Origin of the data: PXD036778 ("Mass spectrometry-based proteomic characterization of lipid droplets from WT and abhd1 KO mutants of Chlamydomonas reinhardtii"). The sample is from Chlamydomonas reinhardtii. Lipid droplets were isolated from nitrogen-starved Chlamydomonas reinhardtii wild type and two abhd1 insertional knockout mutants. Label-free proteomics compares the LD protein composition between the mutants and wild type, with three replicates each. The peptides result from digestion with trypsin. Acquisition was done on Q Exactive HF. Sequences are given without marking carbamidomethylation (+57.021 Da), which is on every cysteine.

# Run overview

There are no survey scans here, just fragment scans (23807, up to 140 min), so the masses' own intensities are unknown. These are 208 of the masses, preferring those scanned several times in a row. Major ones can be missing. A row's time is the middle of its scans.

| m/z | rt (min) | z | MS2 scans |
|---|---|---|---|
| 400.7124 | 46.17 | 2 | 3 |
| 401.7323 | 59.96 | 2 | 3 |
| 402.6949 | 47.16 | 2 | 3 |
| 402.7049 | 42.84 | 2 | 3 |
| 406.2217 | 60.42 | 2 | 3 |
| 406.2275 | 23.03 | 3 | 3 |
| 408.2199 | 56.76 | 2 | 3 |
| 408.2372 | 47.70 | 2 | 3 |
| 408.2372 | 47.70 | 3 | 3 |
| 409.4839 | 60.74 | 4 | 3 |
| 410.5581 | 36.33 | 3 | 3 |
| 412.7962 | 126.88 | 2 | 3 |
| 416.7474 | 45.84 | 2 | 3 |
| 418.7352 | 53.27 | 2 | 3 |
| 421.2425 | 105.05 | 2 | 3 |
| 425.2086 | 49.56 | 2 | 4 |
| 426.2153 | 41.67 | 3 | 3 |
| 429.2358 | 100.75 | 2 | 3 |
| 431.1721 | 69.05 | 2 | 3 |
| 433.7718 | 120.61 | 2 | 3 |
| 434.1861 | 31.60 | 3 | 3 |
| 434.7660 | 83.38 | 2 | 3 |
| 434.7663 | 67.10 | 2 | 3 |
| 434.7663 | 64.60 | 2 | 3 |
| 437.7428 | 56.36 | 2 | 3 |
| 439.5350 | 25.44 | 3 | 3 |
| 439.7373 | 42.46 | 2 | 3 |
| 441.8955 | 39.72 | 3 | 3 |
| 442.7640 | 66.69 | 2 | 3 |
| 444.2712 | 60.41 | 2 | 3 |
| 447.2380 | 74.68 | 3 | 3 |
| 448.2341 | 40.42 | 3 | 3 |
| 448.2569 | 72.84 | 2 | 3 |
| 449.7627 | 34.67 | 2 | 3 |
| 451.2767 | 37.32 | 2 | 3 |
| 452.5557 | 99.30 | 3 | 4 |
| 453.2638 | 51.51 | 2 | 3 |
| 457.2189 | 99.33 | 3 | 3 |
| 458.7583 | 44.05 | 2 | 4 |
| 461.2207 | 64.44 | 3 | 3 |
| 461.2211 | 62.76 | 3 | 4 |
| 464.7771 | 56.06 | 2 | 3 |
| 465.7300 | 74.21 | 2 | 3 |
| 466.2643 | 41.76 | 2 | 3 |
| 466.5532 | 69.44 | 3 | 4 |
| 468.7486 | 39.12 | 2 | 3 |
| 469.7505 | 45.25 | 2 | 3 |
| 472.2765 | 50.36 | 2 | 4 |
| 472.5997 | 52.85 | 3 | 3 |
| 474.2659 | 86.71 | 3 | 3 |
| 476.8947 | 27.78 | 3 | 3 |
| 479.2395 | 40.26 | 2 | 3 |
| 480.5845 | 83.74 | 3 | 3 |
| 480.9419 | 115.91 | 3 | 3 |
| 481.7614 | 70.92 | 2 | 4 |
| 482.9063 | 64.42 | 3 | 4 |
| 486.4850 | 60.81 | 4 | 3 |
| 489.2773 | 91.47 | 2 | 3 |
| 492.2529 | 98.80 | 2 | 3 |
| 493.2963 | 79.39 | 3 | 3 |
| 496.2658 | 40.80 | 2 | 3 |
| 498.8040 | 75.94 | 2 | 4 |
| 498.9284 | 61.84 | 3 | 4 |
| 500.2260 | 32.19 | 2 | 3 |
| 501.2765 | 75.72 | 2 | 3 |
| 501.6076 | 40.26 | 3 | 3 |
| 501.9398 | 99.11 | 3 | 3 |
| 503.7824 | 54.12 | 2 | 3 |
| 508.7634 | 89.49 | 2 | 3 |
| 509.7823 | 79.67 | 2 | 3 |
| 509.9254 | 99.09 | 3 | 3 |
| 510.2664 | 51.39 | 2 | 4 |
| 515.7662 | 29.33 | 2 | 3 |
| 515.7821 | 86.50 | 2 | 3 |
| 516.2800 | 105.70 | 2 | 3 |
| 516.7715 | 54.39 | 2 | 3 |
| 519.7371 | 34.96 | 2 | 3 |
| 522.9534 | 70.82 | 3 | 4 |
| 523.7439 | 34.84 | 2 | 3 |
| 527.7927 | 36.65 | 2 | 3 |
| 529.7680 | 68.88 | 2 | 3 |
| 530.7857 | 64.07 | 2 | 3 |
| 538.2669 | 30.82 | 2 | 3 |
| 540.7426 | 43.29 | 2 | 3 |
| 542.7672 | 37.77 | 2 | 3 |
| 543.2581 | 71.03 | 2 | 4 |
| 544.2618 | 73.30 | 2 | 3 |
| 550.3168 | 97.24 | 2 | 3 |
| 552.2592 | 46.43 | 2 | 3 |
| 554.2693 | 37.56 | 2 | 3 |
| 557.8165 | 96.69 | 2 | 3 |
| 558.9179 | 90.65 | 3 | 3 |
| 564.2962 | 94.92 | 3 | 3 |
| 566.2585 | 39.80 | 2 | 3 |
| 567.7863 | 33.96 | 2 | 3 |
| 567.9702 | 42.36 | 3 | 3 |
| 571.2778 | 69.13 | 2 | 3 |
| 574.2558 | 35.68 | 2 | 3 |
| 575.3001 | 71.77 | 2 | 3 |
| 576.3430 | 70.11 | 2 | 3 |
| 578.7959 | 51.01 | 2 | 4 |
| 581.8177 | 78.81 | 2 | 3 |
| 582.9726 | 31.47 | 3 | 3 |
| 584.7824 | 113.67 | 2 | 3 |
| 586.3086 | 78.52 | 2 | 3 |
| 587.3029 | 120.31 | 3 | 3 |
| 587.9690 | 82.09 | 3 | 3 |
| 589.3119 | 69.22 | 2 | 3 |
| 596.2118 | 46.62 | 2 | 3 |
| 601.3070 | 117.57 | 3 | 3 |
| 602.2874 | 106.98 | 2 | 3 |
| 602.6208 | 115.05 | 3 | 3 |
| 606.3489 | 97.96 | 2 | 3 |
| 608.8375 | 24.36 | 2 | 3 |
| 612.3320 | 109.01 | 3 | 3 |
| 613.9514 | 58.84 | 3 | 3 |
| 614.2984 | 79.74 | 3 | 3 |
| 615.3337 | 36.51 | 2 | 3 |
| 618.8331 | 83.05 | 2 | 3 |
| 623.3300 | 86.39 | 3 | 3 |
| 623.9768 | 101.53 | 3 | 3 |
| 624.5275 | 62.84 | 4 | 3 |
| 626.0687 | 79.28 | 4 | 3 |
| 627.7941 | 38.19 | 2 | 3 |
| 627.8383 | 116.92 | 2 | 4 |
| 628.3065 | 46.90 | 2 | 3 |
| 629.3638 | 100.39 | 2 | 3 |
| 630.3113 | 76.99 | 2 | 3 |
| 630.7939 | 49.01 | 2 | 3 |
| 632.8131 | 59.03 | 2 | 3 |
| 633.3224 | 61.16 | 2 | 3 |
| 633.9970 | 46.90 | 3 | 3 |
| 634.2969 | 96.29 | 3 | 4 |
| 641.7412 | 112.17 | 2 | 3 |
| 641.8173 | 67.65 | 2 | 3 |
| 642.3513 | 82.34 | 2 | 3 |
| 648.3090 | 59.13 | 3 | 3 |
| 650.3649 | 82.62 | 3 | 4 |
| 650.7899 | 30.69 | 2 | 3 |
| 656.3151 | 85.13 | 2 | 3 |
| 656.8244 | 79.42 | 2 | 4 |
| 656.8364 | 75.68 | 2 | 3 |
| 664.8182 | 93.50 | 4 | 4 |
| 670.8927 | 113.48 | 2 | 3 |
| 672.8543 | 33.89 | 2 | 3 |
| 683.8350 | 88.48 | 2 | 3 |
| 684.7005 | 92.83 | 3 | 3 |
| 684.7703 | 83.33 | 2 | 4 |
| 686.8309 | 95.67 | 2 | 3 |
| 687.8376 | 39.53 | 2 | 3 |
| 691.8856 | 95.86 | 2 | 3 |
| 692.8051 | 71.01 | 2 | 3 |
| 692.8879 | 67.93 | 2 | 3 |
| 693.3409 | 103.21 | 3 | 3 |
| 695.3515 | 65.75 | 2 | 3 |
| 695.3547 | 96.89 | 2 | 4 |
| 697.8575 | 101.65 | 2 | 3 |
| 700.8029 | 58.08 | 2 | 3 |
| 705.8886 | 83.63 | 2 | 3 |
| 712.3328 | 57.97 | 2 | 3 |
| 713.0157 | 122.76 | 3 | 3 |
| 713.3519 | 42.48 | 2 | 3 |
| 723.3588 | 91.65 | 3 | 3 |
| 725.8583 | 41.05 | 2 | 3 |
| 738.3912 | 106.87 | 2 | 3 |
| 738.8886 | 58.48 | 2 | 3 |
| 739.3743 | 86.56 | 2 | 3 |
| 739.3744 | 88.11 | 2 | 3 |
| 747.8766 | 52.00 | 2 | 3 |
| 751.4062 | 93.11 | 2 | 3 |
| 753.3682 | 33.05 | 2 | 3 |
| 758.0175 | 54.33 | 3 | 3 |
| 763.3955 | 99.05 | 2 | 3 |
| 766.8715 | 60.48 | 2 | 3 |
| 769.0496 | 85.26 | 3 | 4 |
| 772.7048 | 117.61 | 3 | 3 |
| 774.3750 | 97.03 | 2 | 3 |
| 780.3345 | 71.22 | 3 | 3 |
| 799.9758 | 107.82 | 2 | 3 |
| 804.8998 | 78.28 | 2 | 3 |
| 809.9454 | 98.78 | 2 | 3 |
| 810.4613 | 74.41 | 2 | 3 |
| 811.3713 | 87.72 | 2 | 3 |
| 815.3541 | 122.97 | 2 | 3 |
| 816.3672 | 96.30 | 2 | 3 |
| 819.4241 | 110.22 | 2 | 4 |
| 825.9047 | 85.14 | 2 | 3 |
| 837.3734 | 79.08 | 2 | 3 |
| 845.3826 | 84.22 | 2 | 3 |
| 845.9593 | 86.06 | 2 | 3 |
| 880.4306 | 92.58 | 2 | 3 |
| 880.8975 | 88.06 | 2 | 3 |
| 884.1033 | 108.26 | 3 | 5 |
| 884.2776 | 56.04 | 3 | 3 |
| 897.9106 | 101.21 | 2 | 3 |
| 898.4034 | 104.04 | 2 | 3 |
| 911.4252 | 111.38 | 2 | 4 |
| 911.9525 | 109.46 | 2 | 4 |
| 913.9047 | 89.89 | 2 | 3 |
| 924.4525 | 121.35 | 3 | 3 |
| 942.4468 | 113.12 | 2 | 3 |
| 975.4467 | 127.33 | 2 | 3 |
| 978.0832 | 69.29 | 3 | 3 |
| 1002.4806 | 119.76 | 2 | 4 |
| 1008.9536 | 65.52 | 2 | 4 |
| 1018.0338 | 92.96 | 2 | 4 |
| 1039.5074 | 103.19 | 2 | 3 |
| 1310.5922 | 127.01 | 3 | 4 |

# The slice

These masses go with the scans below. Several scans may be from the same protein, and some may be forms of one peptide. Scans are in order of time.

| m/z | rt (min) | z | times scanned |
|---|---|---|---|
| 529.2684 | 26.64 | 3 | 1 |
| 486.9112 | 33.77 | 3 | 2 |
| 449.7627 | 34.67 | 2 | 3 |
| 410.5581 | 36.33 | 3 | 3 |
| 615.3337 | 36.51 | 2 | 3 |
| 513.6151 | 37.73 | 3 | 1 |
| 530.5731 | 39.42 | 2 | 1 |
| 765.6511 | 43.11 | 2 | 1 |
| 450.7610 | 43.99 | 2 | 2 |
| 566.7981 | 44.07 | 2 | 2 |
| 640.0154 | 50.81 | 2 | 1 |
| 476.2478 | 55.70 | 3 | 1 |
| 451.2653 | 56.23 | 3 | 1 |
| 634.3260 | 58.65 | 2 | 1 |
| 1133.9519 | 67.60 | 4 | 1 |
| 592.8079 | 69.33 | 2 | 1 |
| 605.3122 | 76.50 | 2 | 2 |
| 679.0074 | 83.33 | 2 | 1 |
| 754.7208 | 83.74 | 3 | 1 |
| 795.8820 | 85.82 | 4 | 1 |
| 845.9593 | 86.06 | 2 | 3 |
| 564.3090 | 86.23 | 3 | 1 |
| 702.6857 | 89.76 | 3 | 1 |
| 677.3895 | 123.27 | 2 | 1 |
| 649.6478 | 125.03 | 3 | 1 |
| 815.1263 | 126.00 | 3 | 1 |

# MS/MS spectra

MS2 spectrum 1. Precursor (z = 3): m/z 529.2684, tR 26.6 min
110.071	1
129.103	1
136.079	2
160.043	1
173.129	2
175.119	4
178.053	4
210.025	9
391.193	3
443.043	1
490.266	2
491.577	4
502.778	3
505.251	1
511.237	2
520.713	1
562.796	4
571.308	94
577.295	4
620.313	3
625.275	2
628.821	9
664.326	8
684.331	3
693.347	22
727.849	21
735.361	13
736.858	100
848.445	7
Assignment: LSEDHRIASSVSER (99%)
From: PPM-type phosphatase domain-containing protein (CHLRE_04g212300v5, A0A2K3DTX8)
Peaks accounted for:
736.86: y13 2+
571.31: y10 2+
693.35: y12 2+
727.85: y13-H2O 2+
735.36: y7
628.82: y11 2+
664.33: y6
848.45: y8
562.80: y10-NH3 2+
175.12: y1
491.58: y13 3+
577.30: y5
684.33: y12-H2O 2+
502.78: y9 2+
391.19: y3
620.31: y11-NH3 2+
490.27: y4
173.13: a2
505.25: b9 2+
110.07: imm. H

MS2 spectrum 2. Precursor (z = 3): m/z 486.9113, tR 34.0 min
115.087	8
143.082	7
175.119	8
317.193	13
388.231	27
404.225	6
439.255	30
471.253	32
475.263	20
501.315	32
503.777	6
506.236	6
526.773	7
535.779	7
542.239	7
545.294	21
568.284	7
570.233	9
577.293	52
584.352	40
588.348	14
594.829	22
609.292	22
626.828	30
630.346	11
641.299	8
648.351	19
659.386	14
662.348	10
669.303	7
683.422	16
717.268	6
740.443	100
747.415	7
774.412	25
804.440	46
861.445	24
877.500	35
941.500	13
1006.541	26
Assignment: AAVM(ox)EHGVM(ox)LAAAR (99%)
From: UBX domain-containing protein (CHLRE_03g200100v5, A0A2K3DZI1)
Peaks accounted for:
740.44: y8-CH4SO
577.29: y11-CH4SO 2+
804.44: y8
584.35: y6-CH4SO
877.50: y9-CH4SO
501.32: y5
471.25: y9 2+
439.26: y9-CH4SO 2+
388.23: y4
1006.54: y10-CH4SO
609.29: y11 2+
648.35: y6
683.42: y7-CH4SO
317.19: y3
941.50: y9
115.09: a2
175.12: y1
526.77: y10-H2O 2+
747.42: y7
535.78: y10 2+
143.08: b2
503.78: y10-CH4SO 2+
Apparently also in the isolation window: LSDALAASAR, 2+, precursor 487.77. Ions: y4 404.23, y5 475.26, y6 588.35, y7 659.39, y8 774.41, y9 861.45

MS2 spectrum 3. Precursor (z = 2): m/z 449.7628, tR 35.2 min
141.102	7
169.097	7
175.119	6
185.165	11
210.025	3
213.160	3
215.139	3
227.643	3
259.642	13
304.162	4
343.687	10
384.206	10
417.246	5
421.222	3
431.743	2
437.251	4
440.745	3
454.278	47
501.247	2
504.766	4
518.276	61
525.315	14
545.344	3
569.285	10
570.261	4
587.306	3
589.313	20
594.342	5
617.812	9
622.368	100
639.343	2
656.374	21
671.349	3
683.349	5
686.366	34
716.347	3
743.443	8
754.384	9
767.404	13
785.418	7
Assignment: VLPAPVM(ox)R (99%)
From: UBX domain-containing protein (CHLRE_03g200100v5, A0A2K3DZI1)
Peaks accounted for:
622.37: y6-CH4SO
518.28: y4
454.28: y4-CH4SO
686.37: y6
589.31: y5
525.32: y5-CH4SO
259.64: y4 2+
185.17: a2
343.69: y6 2+
175.12: y1
421.22: y3
227.64: y4-CH4SO 2+
213.16: b2
501.25: y4-NH3

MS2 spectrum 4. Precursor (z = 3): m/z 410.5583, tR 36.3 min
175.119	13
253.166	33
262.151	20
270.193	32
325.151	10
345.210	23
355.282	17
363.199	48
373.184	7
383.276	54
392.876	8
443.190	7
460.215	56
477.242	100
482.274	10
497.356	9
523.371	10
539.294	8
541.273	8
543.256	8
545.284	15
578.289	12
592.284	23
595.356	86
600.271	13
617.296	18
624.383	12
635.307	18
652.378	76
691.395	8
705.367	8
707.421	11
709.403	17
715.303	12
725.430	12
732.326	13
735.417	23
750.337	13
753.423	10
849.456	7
Assignment: LRLPDGTNTSR (99%)
From: UBX domain-containing protein (CHLRE_03g200100v5, A0A2K3DZI1)
Peaks accounted for:
477.24: y4
595.36: b5
652.38: b6
460.22: y4-NH3
383.28: b3
363.20: y3
253.17: b2-NH3
270.19: b2
735.42: b7-H2O
262.15: y2
635.31: y6
617.30: y6-H2O
355.28: a3
732.33: y7-H2O
750.34: y7
175.12: y1
725.43: a7
624.38: a6
578.29: y5
753.42: b7
482.27: int RLPD
849.46: b8-H2O

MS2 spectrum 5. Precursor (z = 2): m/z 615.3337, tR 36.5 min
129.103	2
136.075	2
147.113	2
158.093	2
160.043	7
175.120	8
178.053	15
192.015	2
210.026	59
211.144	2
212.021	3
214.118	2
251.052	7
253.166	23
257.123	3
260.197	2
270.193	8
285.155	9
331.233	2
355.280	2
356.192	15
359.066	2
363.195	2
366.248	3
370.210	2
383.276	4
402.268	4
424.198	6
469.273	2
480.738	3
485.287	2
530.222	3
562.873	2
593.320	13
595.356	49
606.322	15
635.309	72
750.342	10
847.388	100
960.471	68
Same neutral mass as scan 4, at another charge and at about the same time. Recurring here: that scan's b2, b3, b5, y1, y3, y6 and y7.
Assignment: LRLPDGTNTSR (99%)
From: UBX domain-containing protein (CHLRE_03g200100v5, A0A2K3DZI1)
Peaks accounted for:
847.39: y8
635.31: y6
960.47: y9
595.36: b5
253.17: b2-NH3
606.32: prec-H2O 2+
750.34: y7
270.19: b2
175.12: y1
424.20: y8 2+
383.28: b3
480.74: y9 2+
366.25: b3-NH3
355.28: a3
158.09: y1-NH3
211.14: int LP
363.20: y3

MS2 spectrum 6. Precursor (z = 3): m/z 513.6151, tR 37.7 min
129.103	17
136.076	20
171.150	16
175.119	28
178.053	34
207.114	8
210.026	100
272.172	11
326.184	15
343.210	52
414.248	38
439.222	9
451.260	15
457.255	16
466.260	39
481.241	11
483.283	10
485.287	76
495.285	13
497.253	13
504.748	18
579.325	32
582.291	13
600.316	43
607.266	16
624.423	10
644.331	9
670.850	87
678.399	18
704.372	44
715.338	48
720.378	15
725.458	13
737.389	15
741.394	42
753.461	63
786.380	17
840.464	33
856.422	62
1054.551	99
Assignment: VVVRVAEADDAAPAR (99%)
From: Enoyl reductase (ER) domain-containing protein (CHLRE_06g297400v5, A0A2K3DQP6)
Peaks accounted for:
1054.55: b10
670.85: y13 2+
485.29: y5
753.46: b7
343.21: y3
715.34: y7
600.32: y6
414.25: y4
175.12: y1
786.38: y8
171.15: a2
326.18: y3-NH3
720.38: y14 2+
582.29: y6-H2O
624.42: b6

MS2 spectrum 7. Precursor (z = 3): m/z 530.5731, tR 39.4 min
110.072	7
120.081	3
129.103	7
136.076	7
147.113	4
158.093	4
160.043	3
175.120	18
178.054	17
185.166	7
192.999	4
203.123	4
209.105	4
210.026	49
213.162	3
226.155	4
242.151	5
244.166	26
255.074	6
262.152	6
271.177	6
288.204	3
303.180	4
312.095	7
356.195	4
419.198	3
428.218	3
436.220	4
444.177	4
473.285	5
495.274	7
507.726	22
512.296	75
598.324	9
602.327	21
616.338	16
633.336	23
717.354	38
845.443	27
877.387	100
Assignment: LQMMAHCDEVQAR at M+1 (99%)
From: UBX domain-containing protein (CHLRE_03g200100v5, A0A2K3DZI1)
Peaks accounted for:
877.39: y7
717.35: y6
507.73: y8 2+
602.33: y5
175.12: y1
110.07: imm. H
473.29: y4
242.15: b2
158.09: y1-NH3
428.22: int EVQA

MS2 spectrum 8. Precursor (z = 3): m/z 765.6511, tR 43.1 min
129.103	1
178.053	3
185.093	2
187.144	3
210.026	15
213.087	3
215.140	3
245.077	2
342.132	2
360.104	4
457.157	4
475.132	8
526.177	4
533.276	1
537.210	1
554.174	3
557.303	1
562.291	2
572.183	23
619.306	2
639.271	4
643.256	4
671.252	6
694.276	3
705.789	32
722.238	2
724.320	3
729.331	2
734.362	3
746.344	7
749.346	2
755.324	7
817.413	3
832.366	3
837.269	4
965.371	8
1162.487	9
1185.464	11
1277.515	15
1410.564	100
Assignment: LTPDEDDVPQGYKDKDDDDD (90%)
From: Transmembrane protein 186 (CHLRE_12g540051v5, A0A2K3D6Z1)
Peaks accounted for:
1410.56: y12
705.79: y12 2+
572.18: int PDEDD
1185.46: y10
965.37: y8
475.13: int DEDD
755.32: y13 2+
671.25: int PDEDDV
457.16: int PDED
360.10: int DED
837.27: y7
187.14: a2
213.09: int PD
215.14: b2
694.28: y18 3+
342.13: int PDE
722.24: y6
185.09: int PD-CO
245.08: int DE

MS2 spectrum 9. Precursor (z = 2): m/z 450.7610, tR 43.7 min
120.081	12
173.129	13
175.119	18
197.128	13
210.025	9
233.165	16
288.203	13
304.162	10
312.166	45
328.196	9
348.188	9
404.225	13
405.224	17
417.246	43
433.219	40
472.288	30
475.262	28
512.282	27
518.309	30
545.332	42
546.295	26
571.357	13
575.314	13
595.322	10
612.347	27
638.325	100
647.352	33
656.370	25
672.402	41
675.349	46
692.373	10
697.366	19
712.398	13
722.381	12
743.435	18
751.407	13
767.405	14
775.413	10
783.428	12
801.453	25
Assignment: VALAELER (99%)
From: Cytoplasmic dynein 2 heavy chain 1 (DHC1B, Q9SMH5)
Peaks accounted for:
417.25: y3
546.30: y4
801.45: y7
175.12: y1
712.40: y6-H2O
304.16: y2

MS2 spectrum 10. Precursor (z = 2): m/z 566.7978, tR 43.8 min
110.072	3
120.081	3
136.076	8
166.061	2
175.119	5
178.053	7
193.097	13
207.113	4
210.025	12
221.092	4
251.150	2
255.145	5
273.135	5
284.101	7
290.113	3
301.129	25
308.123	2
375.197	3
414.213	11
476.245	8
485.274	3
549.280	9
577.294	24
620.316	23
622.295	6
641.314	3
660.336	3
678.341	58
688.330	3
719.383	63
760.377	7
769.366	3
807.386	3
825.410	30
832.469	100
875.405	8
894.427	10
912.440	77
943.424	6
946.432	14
Assignment: YHLVANYPR (99%)
From: UBX domain-containing protein (CHLRE_03g200100v5, A0A2K3DZI1)
Peaks accounted for:
832.47: y7
719.38: y6
301.13: b2
620.32: y5
414.21: b3
549.28: y4
136.08: imm. Y
175.12: y1
255.15: y2-NH3
273.14: a2
485.27: y8 2+
110.07: imm. H
251.15: int HL
Apparently also in the isolation window: GYSFTTTAER, 2+, precursor 566.77. Ions: b2 221.09, b3 308.12, y3 375.20, y4 476.25, y5 577.29, y6 678.34, y7 825.41, y8 912.44

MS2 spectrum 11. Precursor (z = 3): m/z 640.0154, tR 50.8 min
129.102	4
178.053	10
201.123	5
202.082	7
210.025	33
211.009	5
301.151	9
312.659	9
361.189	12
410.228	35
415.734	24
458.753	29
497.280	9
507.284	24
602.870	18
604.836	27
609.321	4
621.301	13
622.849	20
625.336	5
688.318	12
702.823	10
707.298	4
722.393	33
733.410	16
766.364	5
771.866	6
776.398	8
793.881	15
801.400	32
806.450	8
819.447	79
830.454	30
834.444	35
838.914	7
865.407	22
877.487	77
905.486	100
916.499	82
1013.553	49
Assignment: DGRTPPPLAPPPPQPQPR (99%)
From: PPM-type phosphatase domain-containing protein (CHLRE_04g212300v5, A0A2K3DTX8)
Peaks accounted for:
905.49: b9
916.50: y8
819.45: y7
877.49: a9
1013.55: y9
410.23: y7 2+
834.44: b8
722.39: y6
458.75: y8 2+
507.28: y9 2+
361.19: b7 2+
312.66: b6 2+
497.28: y4
806.45: a8
625.34: y5

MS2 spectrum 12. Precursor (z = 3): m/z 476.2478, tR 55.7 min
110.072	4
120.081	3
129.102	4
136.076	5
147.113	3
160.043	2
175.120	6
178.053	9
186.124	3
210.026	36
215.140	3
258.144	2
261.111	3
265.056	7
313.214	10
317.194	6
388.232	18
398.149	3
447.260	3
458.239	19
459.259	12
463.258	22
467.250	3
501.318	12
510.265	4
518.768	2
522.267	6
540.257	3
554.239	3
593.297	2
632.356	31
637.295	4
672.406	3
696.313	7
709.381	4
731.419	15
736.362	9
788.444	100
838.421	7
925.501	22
Relative to scan 2, the neutral mass is about 31.99 Da lighter. Shared peaks include scan 2's y1, y3, y4 and y5. Shifted by that mass, divided by the ion's charge: scan 2's y11 2+ to 593.30.
Assignment: AAVMEHGVMLAAAR (99%)
From: UBX domain-containing protein (CHLRE_03g200100v5, A0A2K3DZI1)
Peaks accounted for:
788.44: y8
632.36: y6
463.26: y9 2+
925.50: y9
388.23: y4
731.42: y7
501.32: y5
696.31: b7
175.12: y1
317.19: y3
110.07: imm. H
398.15: int MEH
518.77: y10-H2O 2+
593.30: y11 2+

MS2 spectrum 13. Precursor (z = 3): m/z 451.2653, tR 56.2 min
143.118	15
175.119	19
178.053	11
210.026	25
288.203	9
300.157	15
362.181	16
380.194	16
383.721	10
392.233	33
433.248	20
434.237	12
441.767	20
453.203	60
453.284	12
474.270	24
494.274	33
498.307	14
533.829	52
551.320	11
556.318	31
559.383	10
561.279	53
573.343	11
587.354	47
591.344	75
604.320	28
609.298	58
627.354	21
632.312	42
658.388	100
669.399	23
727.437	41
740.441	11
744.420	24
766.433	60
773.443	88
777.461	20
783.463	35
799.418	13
Assignment: AVDALVPIGRGQR (99%)
From: ATP synthase subunit alpha (atpA, Q96550)
Peaks accounted for:
591.34: y11 2+
766.43: y7-NH3
533.83: y10 2+
783.46: y7
392.23: y7 2+
441.77: y8 2+
175.12: y1
143.12: a2
300.16: int DAL
498.31: y9 2+
551.32: b6-H2O
383.72: y7-NH3 2+

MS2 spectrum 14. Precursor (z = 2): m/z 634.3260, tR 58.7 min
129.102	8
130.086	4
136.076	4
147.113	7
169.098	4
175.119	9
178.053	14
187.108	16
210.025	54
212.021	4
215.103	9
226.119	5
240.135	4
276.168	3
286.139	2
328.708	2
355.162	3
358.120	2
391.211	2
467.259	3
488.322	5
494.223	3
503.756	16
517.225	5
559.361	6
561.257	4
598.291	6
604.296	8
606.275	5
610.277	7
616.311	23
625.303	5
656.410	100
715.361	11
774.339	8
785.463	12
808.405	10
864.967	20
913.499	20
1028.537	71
Assignment: QPEGPTVVMPGR (90%)
From: Symplekin (CHLRE_02g099200v5, A0A2K3E241)
Peaks accounted for:
913.50: y9
808.41: b8
175.12: y1
610.28: b6
226.12: b2
355.16: b3

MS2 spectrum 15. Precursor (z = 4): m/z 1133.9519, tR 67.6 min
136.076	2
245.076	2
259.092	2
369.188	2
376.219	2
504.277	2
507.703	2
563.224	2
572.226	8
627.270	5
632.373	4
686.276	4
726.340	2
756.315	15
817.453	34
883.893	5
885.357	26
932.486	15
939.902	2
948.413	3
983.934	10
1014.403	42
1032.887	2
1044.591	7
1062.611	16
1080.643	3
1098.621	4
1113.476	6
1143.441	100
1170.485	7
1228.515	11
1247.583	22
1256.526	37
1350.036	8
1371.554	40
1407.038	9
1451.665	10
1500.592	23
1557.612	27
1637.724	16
Assignment: RPDEEEEEELDEGYNDEDDEEAEEGEGFGEEN(deam)GQKQTQK (98%)
From: PPM-type phosphatase domain-containing protein (CHLRE_04g212300v5, A0A2K3DTX8)
Peaks accounted for:
1143.44: b9
1014.40: b8
1371.55: b11
1256.53: b10
817.45: y7
1557.61: b13
885.36: b7
1500.59: b12
1247.58: y11
1637.72: y15
932.49: y8
756.32: b6
983.93: y18 2+
1451.67: y13
572.23: b9 2+
1350.04: y24 2+
1170.49: y21 2+
883.89: y16 2+
627.27: b5
686.28: b11 2+
632.37: y5
948.41: y17 2+
245.08: int DE
376.22: y3
939.90: y17-NH3 2+
726.34: y13 2+
563.22: b9-H2O 2+
136.08: imm. Y
504.28: y4
369.19: b3
259.09: int EE
507.70: b8 2+

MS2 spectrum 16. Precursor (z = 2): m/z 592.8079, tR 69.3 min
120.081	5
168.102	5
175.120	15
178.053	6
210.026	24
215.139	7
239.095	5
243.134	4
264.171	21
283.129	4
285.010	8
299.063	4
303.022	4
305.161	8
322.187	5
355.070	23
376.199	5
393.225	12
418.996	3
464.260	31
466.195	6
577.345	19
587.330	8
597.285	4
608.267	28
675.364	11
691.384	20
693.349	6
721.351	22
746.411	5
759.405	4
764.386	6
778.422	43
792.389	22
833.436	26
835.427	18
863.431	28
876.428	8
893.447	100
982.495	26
Assignment: AHLAAENIPAR with a sodium ion in place of a proton (+21.982 Da); the site is not settled (25%)
From: Uncharacterized protein (CHLRE_11g481500v5, A0A2K3D8R8), if the peptide is right
Peaks accounted for:
464.26: b5
863.43: y8
721.35: y6
792.39: y7
175.12: y1
393.23: b4
322.19: b3
597.29: b6-H2O

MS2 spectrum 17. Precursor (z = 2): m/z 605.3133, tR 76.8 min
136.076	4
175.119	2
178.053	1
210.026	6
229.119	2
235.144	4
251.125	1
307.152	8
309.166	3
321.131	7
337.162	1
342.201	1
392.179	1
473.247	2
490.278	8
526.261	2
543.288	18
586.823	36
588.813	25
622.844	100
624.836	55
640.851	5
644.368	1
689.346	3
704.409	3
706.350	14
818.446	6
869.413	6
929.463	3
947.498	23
Assignment: YVENTLPAFR (75%)
From: glycerophosphodiester phosphodiesterase (CHLRE_05g242178v5, A0A2K3DSG5), if the peptide is right
Peaks accounted for:
947.50: y8
490.28: y4
818.45: y7
235.14: a2
136.08: imm. Y
704.41: y6
473.25: y4-NH3
175.12: y1
392.18: b3

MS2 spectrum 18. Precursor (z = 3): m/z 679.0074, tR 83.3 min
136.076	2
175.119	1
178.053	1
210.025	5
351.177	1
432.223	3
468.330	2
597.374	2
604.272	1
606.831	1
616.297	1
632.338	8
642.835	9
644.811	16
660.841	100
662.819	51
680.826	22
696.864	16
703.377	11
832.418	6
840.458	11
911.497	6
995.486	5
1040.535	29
Assignment: RLVVEQDAEYEASLAADR (99%)
From: UBX domain-containing protein (CHLRE_03g200100v5, A0A2K3DZI1)
Peaks accounted for:
1040.54: b9
840.46: b7
703.38: y7
632.34: y6
832.42: y8
911.50: b8
995.49: y9
432.22: y4
468.33: b4
597.37: b5
136.08: imm. Y
175.12: y1

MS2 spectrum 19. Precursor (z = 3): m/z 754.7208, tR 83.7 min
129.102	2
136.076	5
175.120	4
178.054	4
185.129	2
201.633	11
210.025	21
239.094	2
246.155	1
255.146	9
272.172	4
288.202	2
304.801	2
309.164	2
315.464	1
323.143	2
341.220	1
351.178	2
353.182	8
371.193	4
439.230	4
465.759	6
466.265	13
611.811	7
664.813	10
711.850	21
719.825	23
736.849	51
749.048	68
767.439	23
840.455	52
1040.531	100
Relative to scan 18, the neutral mass is about 227.14 Da heavier. Recurring here: scan 18's b7, b9 and y1.
Assignment: RLVVEQDAEYEASLAADRAR (90%)
From: UBX domain-containing protein (CHLRE_03g200100v5, A0A2K3DZI1)
Peaks accounted for:
1040.53: b9
749.05: prec-NH3 3+
840.46: b7
736.85: b13-H2O 2+
711.85: y13 2+
201.63: y3 2+
611.81: y11 2+
465.76: y9 2+
136.08: imm. Y
371.19: int LAAD
175.12: y1
185.13: int LA
246.16: y2

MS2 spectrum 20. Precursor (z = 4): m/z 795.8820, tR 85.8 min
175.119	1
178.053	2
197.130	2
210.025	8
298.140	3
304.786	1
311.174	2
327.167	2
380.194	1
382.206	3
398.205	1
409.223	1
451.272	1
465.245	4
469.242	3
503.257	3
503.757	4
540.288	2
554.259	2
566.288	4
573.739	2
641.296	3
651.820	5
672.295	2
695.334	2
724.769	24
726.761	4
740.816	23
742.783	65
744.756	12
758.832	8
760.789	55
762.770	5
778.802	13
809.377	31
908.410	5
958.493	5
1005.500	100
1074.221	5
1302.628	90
Assignment: SAPAAAAGDSPGPSTSAPVAGGTPAEPVNEDYLR (90%)
From: PPM-type phosphatase domain-containing protein (CHLRE_04g212300v5, A0A2K3DTX8)
Peaks accounted for:
1005.50: y8
1302.63: y11
809.38: y6
651.82: y11 2+
566.29: y4
298.14: int PAE
503.26: y8 2+
382.21: int PAAAA
469.24: b6
695.33: y5
197.13: int PV
540.29: b7
327.17: b4
311.17: int PVN
398.21: b5
451.27: y3
175.12: y1
380.19: b5-H2O

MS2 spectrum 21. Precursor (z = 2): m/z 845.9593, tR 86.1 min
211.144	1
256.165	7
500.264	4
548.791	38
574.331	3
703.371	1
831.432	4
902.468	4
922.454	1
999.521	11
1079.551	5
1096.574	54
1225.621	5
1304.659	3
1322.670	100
Assignment: AALLPEPPAGAEGSAAIR (99%)
From: UBX domain-containing protein (CHLRE_03g200100v5, A0A2K3DZI1)
Peaks accounted for:
1322.67: y14
1096.57: y12
548.79: y12 2+
999.52: y11
256.17: b3
1225.62: y13
1079.55: y12-NH3
500.26: y11 2+
831.43: y9
902.47: y10
1304.66: y14-H2O
574.33: y6
703.37: y7
211.14: int LP

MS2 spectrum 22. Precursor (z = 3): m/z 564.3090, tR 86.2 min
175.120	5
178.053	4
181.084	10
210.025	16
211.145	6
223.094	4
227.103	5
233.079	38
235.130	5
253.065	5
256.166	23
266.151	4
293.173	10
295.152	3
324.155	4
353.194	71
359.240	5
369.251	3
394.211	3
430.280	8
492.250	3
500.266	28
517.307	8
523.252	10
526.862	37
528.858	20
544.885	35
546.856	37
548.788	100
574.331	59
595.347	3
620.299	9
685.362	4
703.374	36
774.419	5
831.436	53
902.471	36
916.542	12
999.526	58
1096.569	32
Same neutral mass as scan 21, at another charge and at about the same time. Shared peaks include scan 21's y6, y7, y9, y10, y11, y11 2+, y12 and y12 2+.
Assignment: AALLPEPPAGAEGSAAIR (99%)
From: UBX domain-containing protein (CHLRE_03g200100v5, A0A2K3DZI1)
Peaks accounted for:
548.79: y12 2+
574.33: y6
999.53: y11
831.44: y9
902.47: y10
703.37: y7
1096.57: y12
500.27: y11 2+
256.17: b3
523.25: int PPAGAE
517.31: y5
430.28: y4
211.15: int LP
227.10: int PE
359.24: y3
774.42: y8
175.12: y1
324.16: int PEP
685.36: y7-H2O
266.15: int PPA
369.25: b4
492.25: int PEPPA
595.35: b6
394.21: int PPAGA

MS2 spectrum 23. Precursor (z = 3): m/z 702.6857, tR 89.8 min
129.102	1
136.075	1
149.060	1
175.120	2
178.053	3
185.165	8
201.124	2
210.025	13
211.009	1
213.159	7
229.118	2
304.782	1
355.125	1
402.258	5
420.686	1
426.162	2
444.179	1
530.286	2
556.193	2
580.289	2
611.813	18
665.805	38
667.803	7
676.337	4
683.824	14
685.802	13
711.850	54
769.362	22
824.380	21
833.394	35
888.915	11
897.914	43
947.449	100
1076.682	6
Against scan 19, the neutral mass is about 156.11 Da lighter. Recurring here: scan 19's y1, y11 2+ and y13 2+.
Assignment: LVVEQDAEYEASLAADRAR (99%)
From: UBX domain-containing protein (CHLRE_03g200100v5, A0A2K3DZI1)
Peaks accounted for:
947.45: y17 2+
711.85: y13 2+
897.91: y16 2+
833.39: y15 2+
769.36: y14 2+
824.38: y15-H2O 2+
611.81: y11 2+
888.92: y16-H2O 2+
185.17: a2
213.16: b2
402.26: y3
676.34: y12 2+
201.12: int SL
229.12: int VE
175.12: y1
530.29: y10 2+
136.08: imm. Y

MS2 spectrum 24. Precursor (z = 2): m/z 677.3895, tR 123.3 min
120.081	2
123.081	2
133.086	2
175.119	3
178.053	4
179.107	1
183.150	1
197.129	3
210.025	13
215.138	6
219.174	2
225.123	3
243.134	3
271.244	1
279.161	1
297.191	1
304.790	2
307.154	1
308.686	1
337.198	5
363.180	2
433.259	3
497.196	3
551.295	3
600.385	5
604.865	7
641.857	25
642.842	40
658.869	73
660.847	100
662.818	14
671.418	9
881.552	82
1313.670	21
Assignment: ELETPLAQALLR (90%)
From: Clp R domain-containing protein (CHLRE_11g467575v5, A0A2K3D7B7)
Peaks accounted for:
881.55: y8
671.42: y6
215.14: a2
600.39: y5
225.12: b2-H2O
243.13: b2
175.12: y1

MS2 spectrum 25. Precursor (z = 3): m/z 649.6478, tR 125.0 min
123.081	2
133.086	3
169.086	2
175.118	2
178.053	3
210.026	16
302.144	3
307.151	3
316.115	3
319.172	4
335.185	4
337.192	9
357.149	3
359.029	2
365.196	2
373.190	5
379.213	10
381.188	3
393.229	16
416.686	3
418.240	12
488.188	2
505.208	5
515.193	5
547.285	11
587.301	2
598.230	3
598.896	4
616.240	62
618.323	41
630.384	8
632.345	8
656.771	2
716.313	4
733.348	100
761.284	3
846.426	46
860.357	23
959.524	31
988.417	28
Assignment: TPECQPFQLLDAEVSGR (99%)
From: PPM-type phosphatase domain-containing protein (CHLRE_04g212300v5, A0A2K3DTX8)
Peaks accounted for:
733.35: y7
616.24: b5
846.43: y8
618.32: y6
959.52: y9
988.42: b8
860.36: b7
418.24: y4
547.29: y5
373.19: int QPF
515.19: int PECQ
319.17: y3
716.31: y7-NH3
316.12: int DAE
598.23: b5-H2O
302.14: y3-NH3
488.19: b4
175.12: y1

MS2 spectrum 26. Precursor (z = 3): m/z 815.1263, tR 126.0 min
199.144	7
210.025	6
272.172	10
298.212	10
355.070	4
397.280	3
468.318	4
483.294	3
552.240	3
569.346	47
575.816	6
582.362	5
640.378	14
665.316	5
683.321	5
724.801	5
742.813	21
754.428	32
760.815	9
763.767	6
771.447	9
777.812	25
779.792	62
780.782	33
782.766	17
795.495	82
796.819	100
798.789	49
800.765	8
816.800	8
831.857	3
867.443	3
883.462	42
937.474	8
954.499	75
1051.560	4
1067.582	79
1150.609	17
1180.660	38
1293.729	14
Assignment: VVVVANPANTNALILAENAPSIPR (99%)
From: Malate dehydrogenase (CHLRE_02g145800v5, A0A2K3E3Q0)
Peaks accounted for:
1067.58: y10
954.50: y9
569.35: y5
883.46: y8
1180.66: y11
754.43: y7
1150.61: b12
640.38: y6
272.17: y2
298.21: b3
937.47: y9-NH3
199.14: b2
582.36: b6
468.32: b5
397.28: b4

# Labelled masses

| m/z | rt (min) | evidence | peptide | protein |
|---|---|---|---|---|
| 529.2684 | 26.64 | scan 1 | LSEDHRIASSVSER | PPM-type phosphatase domain-containing protein (A0A2K3DTX8) |
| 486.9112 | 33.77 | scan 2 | AAVM(ox)EHGVM(ox)LAAAR | UBX domain-containing protein (A0A2K3DZI1) |
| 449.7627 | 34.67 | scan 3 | VLPAPVM(ox)R | UBX domain-containing protein (A0A2K3DZI1) |
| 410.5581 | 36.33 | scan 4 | LRLPDGTNTSR | UBX domain-containing protein (A0A2K3DZI1) |
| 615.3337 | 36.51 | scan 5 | LRLPDGTNTSR | UBX domain-containing protein (A0A2K3DZI1) |
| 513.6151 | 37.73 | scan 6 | VVVRVAEADDAAPAR | Enoyl reductase (ER) domain-containing protein (A0A2K3DQP6) |
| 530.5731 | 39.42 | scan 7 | LQMMAHCDEVQAR at M+1 | UBX domain-containing protein (A0A2K3DZI1) |
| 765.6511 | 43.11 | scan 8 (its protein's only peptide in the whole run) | LTPDEDDVPQGYKDKDDDDD | Transmembrane protein 186 (A0A2K3D6Z1) (rests on one peptide) |
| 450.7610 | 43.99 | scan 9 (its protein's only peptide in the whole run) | VALAELER | DHC1B (rests on one peptide) |
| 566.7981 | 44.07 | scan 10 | YHLVANYPR | UBX domain-containing protein (A0A2K3DZI1) |
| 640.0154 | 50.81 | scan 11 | DGRTPPPLAPPPPQPQPR | PPM-type phosphatase domain-containing protein (A0A2K3DTX8) |
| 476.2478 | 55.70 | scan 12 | AAVMEHGVMLAAAR | UBX domain-containing protein (A0A2K3DZI1) |
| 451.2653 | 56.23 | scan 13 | AVDALVPIGRGQR | atpA |
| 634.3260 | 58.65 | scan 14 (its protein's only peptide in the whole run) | QPEGPTVVMPGR | Symplekin (A0A2K3E241) (rests on one peptide) |
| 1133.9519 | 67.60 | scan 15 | RPDEEEEEELDEGYNDEDDEEAEEGEGFGEEN(deam)GQKQTQK | PPM-type phosphatase domain-containing protein (A0A2K3DTX8) |
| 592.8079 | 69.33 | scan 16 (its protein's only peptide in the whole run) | AHLAAENIPAR + a sodium ion in place of a proton (+21.982 Da) (site open) (only a guess) | Uncharacterized protein (A0A2K3D8R8), if the peptide is right (rests on one peptide) |
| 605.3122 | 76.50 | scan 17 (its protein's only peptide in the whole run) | YVENTLPAFR (uncertain) | glycerophosphodiester phosphodiesterase (A0A2K3DSG5), if the peptide is right (rests on one peptide) |
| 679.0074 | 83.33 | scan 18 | RLVVEQDAEYEASLAADR | UBX domain-containing protein (A0A2K3DZI1) |
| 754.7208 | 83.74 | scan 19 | RLVVEQDAEYEASLAADRAR | UBX domain-containing protein (A0A2K3DZI1) |
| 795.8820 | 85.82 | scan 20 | SAPAAAAGDSPGPSTSAPVAGGTPAEPVNEDYLR | PPM-type phosphatase domain-containing protein (A0A2K3DTX8) |
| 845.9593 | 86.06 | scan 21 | AALLPEPPAGAEGSAAIR | UBX domain-containing protein (A0A2K3DZI1) |
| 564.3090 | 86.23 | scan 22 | AALLPEPPAGAEGSAAIR | UBX domain-containing protein (A0A2K3DZI1) |
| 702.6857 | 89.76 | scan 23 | LVVEQDAEYEASLAADRAR | UBX domain-containing protein (A0A2K3DZI1) |
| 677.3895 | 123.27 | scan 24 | ELETPLAQALLR | Clp R domain-containing protein (A0A2K3D7B7) |
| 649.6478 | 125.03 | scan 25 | TPECQPFQLLDAEVSGR | PPM-type phosphatase domain-containing protein (A0A2K3DTX8) |
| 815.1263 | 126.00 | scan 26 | VVVVANPANTNALILAENAPSIPR | Malate dehydrogenase (A0A2K3E3Q0) |

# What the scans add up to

- Scans 1, 11, 15, 20 and 25: 5 peptides of PPM-type phosphatase domain-containing protein (CHLRE_04g212300v5, A0A2K3DTX8). These scans cover residues 112-145, 443-459, 695-751 and 917-930 of its 1080 residues.
- Scans 2, 3, 4, 5, 7, 10, 12, 18, 19, 21, 22 and 23: 9 peptides of UBX domain-containing protein (CHLRE_03g200100v5, A0A2K3DZI1). These scans cover residues 14-26, 163-170, 330-343, 354-373, 425-453 and 479-487 of its 517 residues.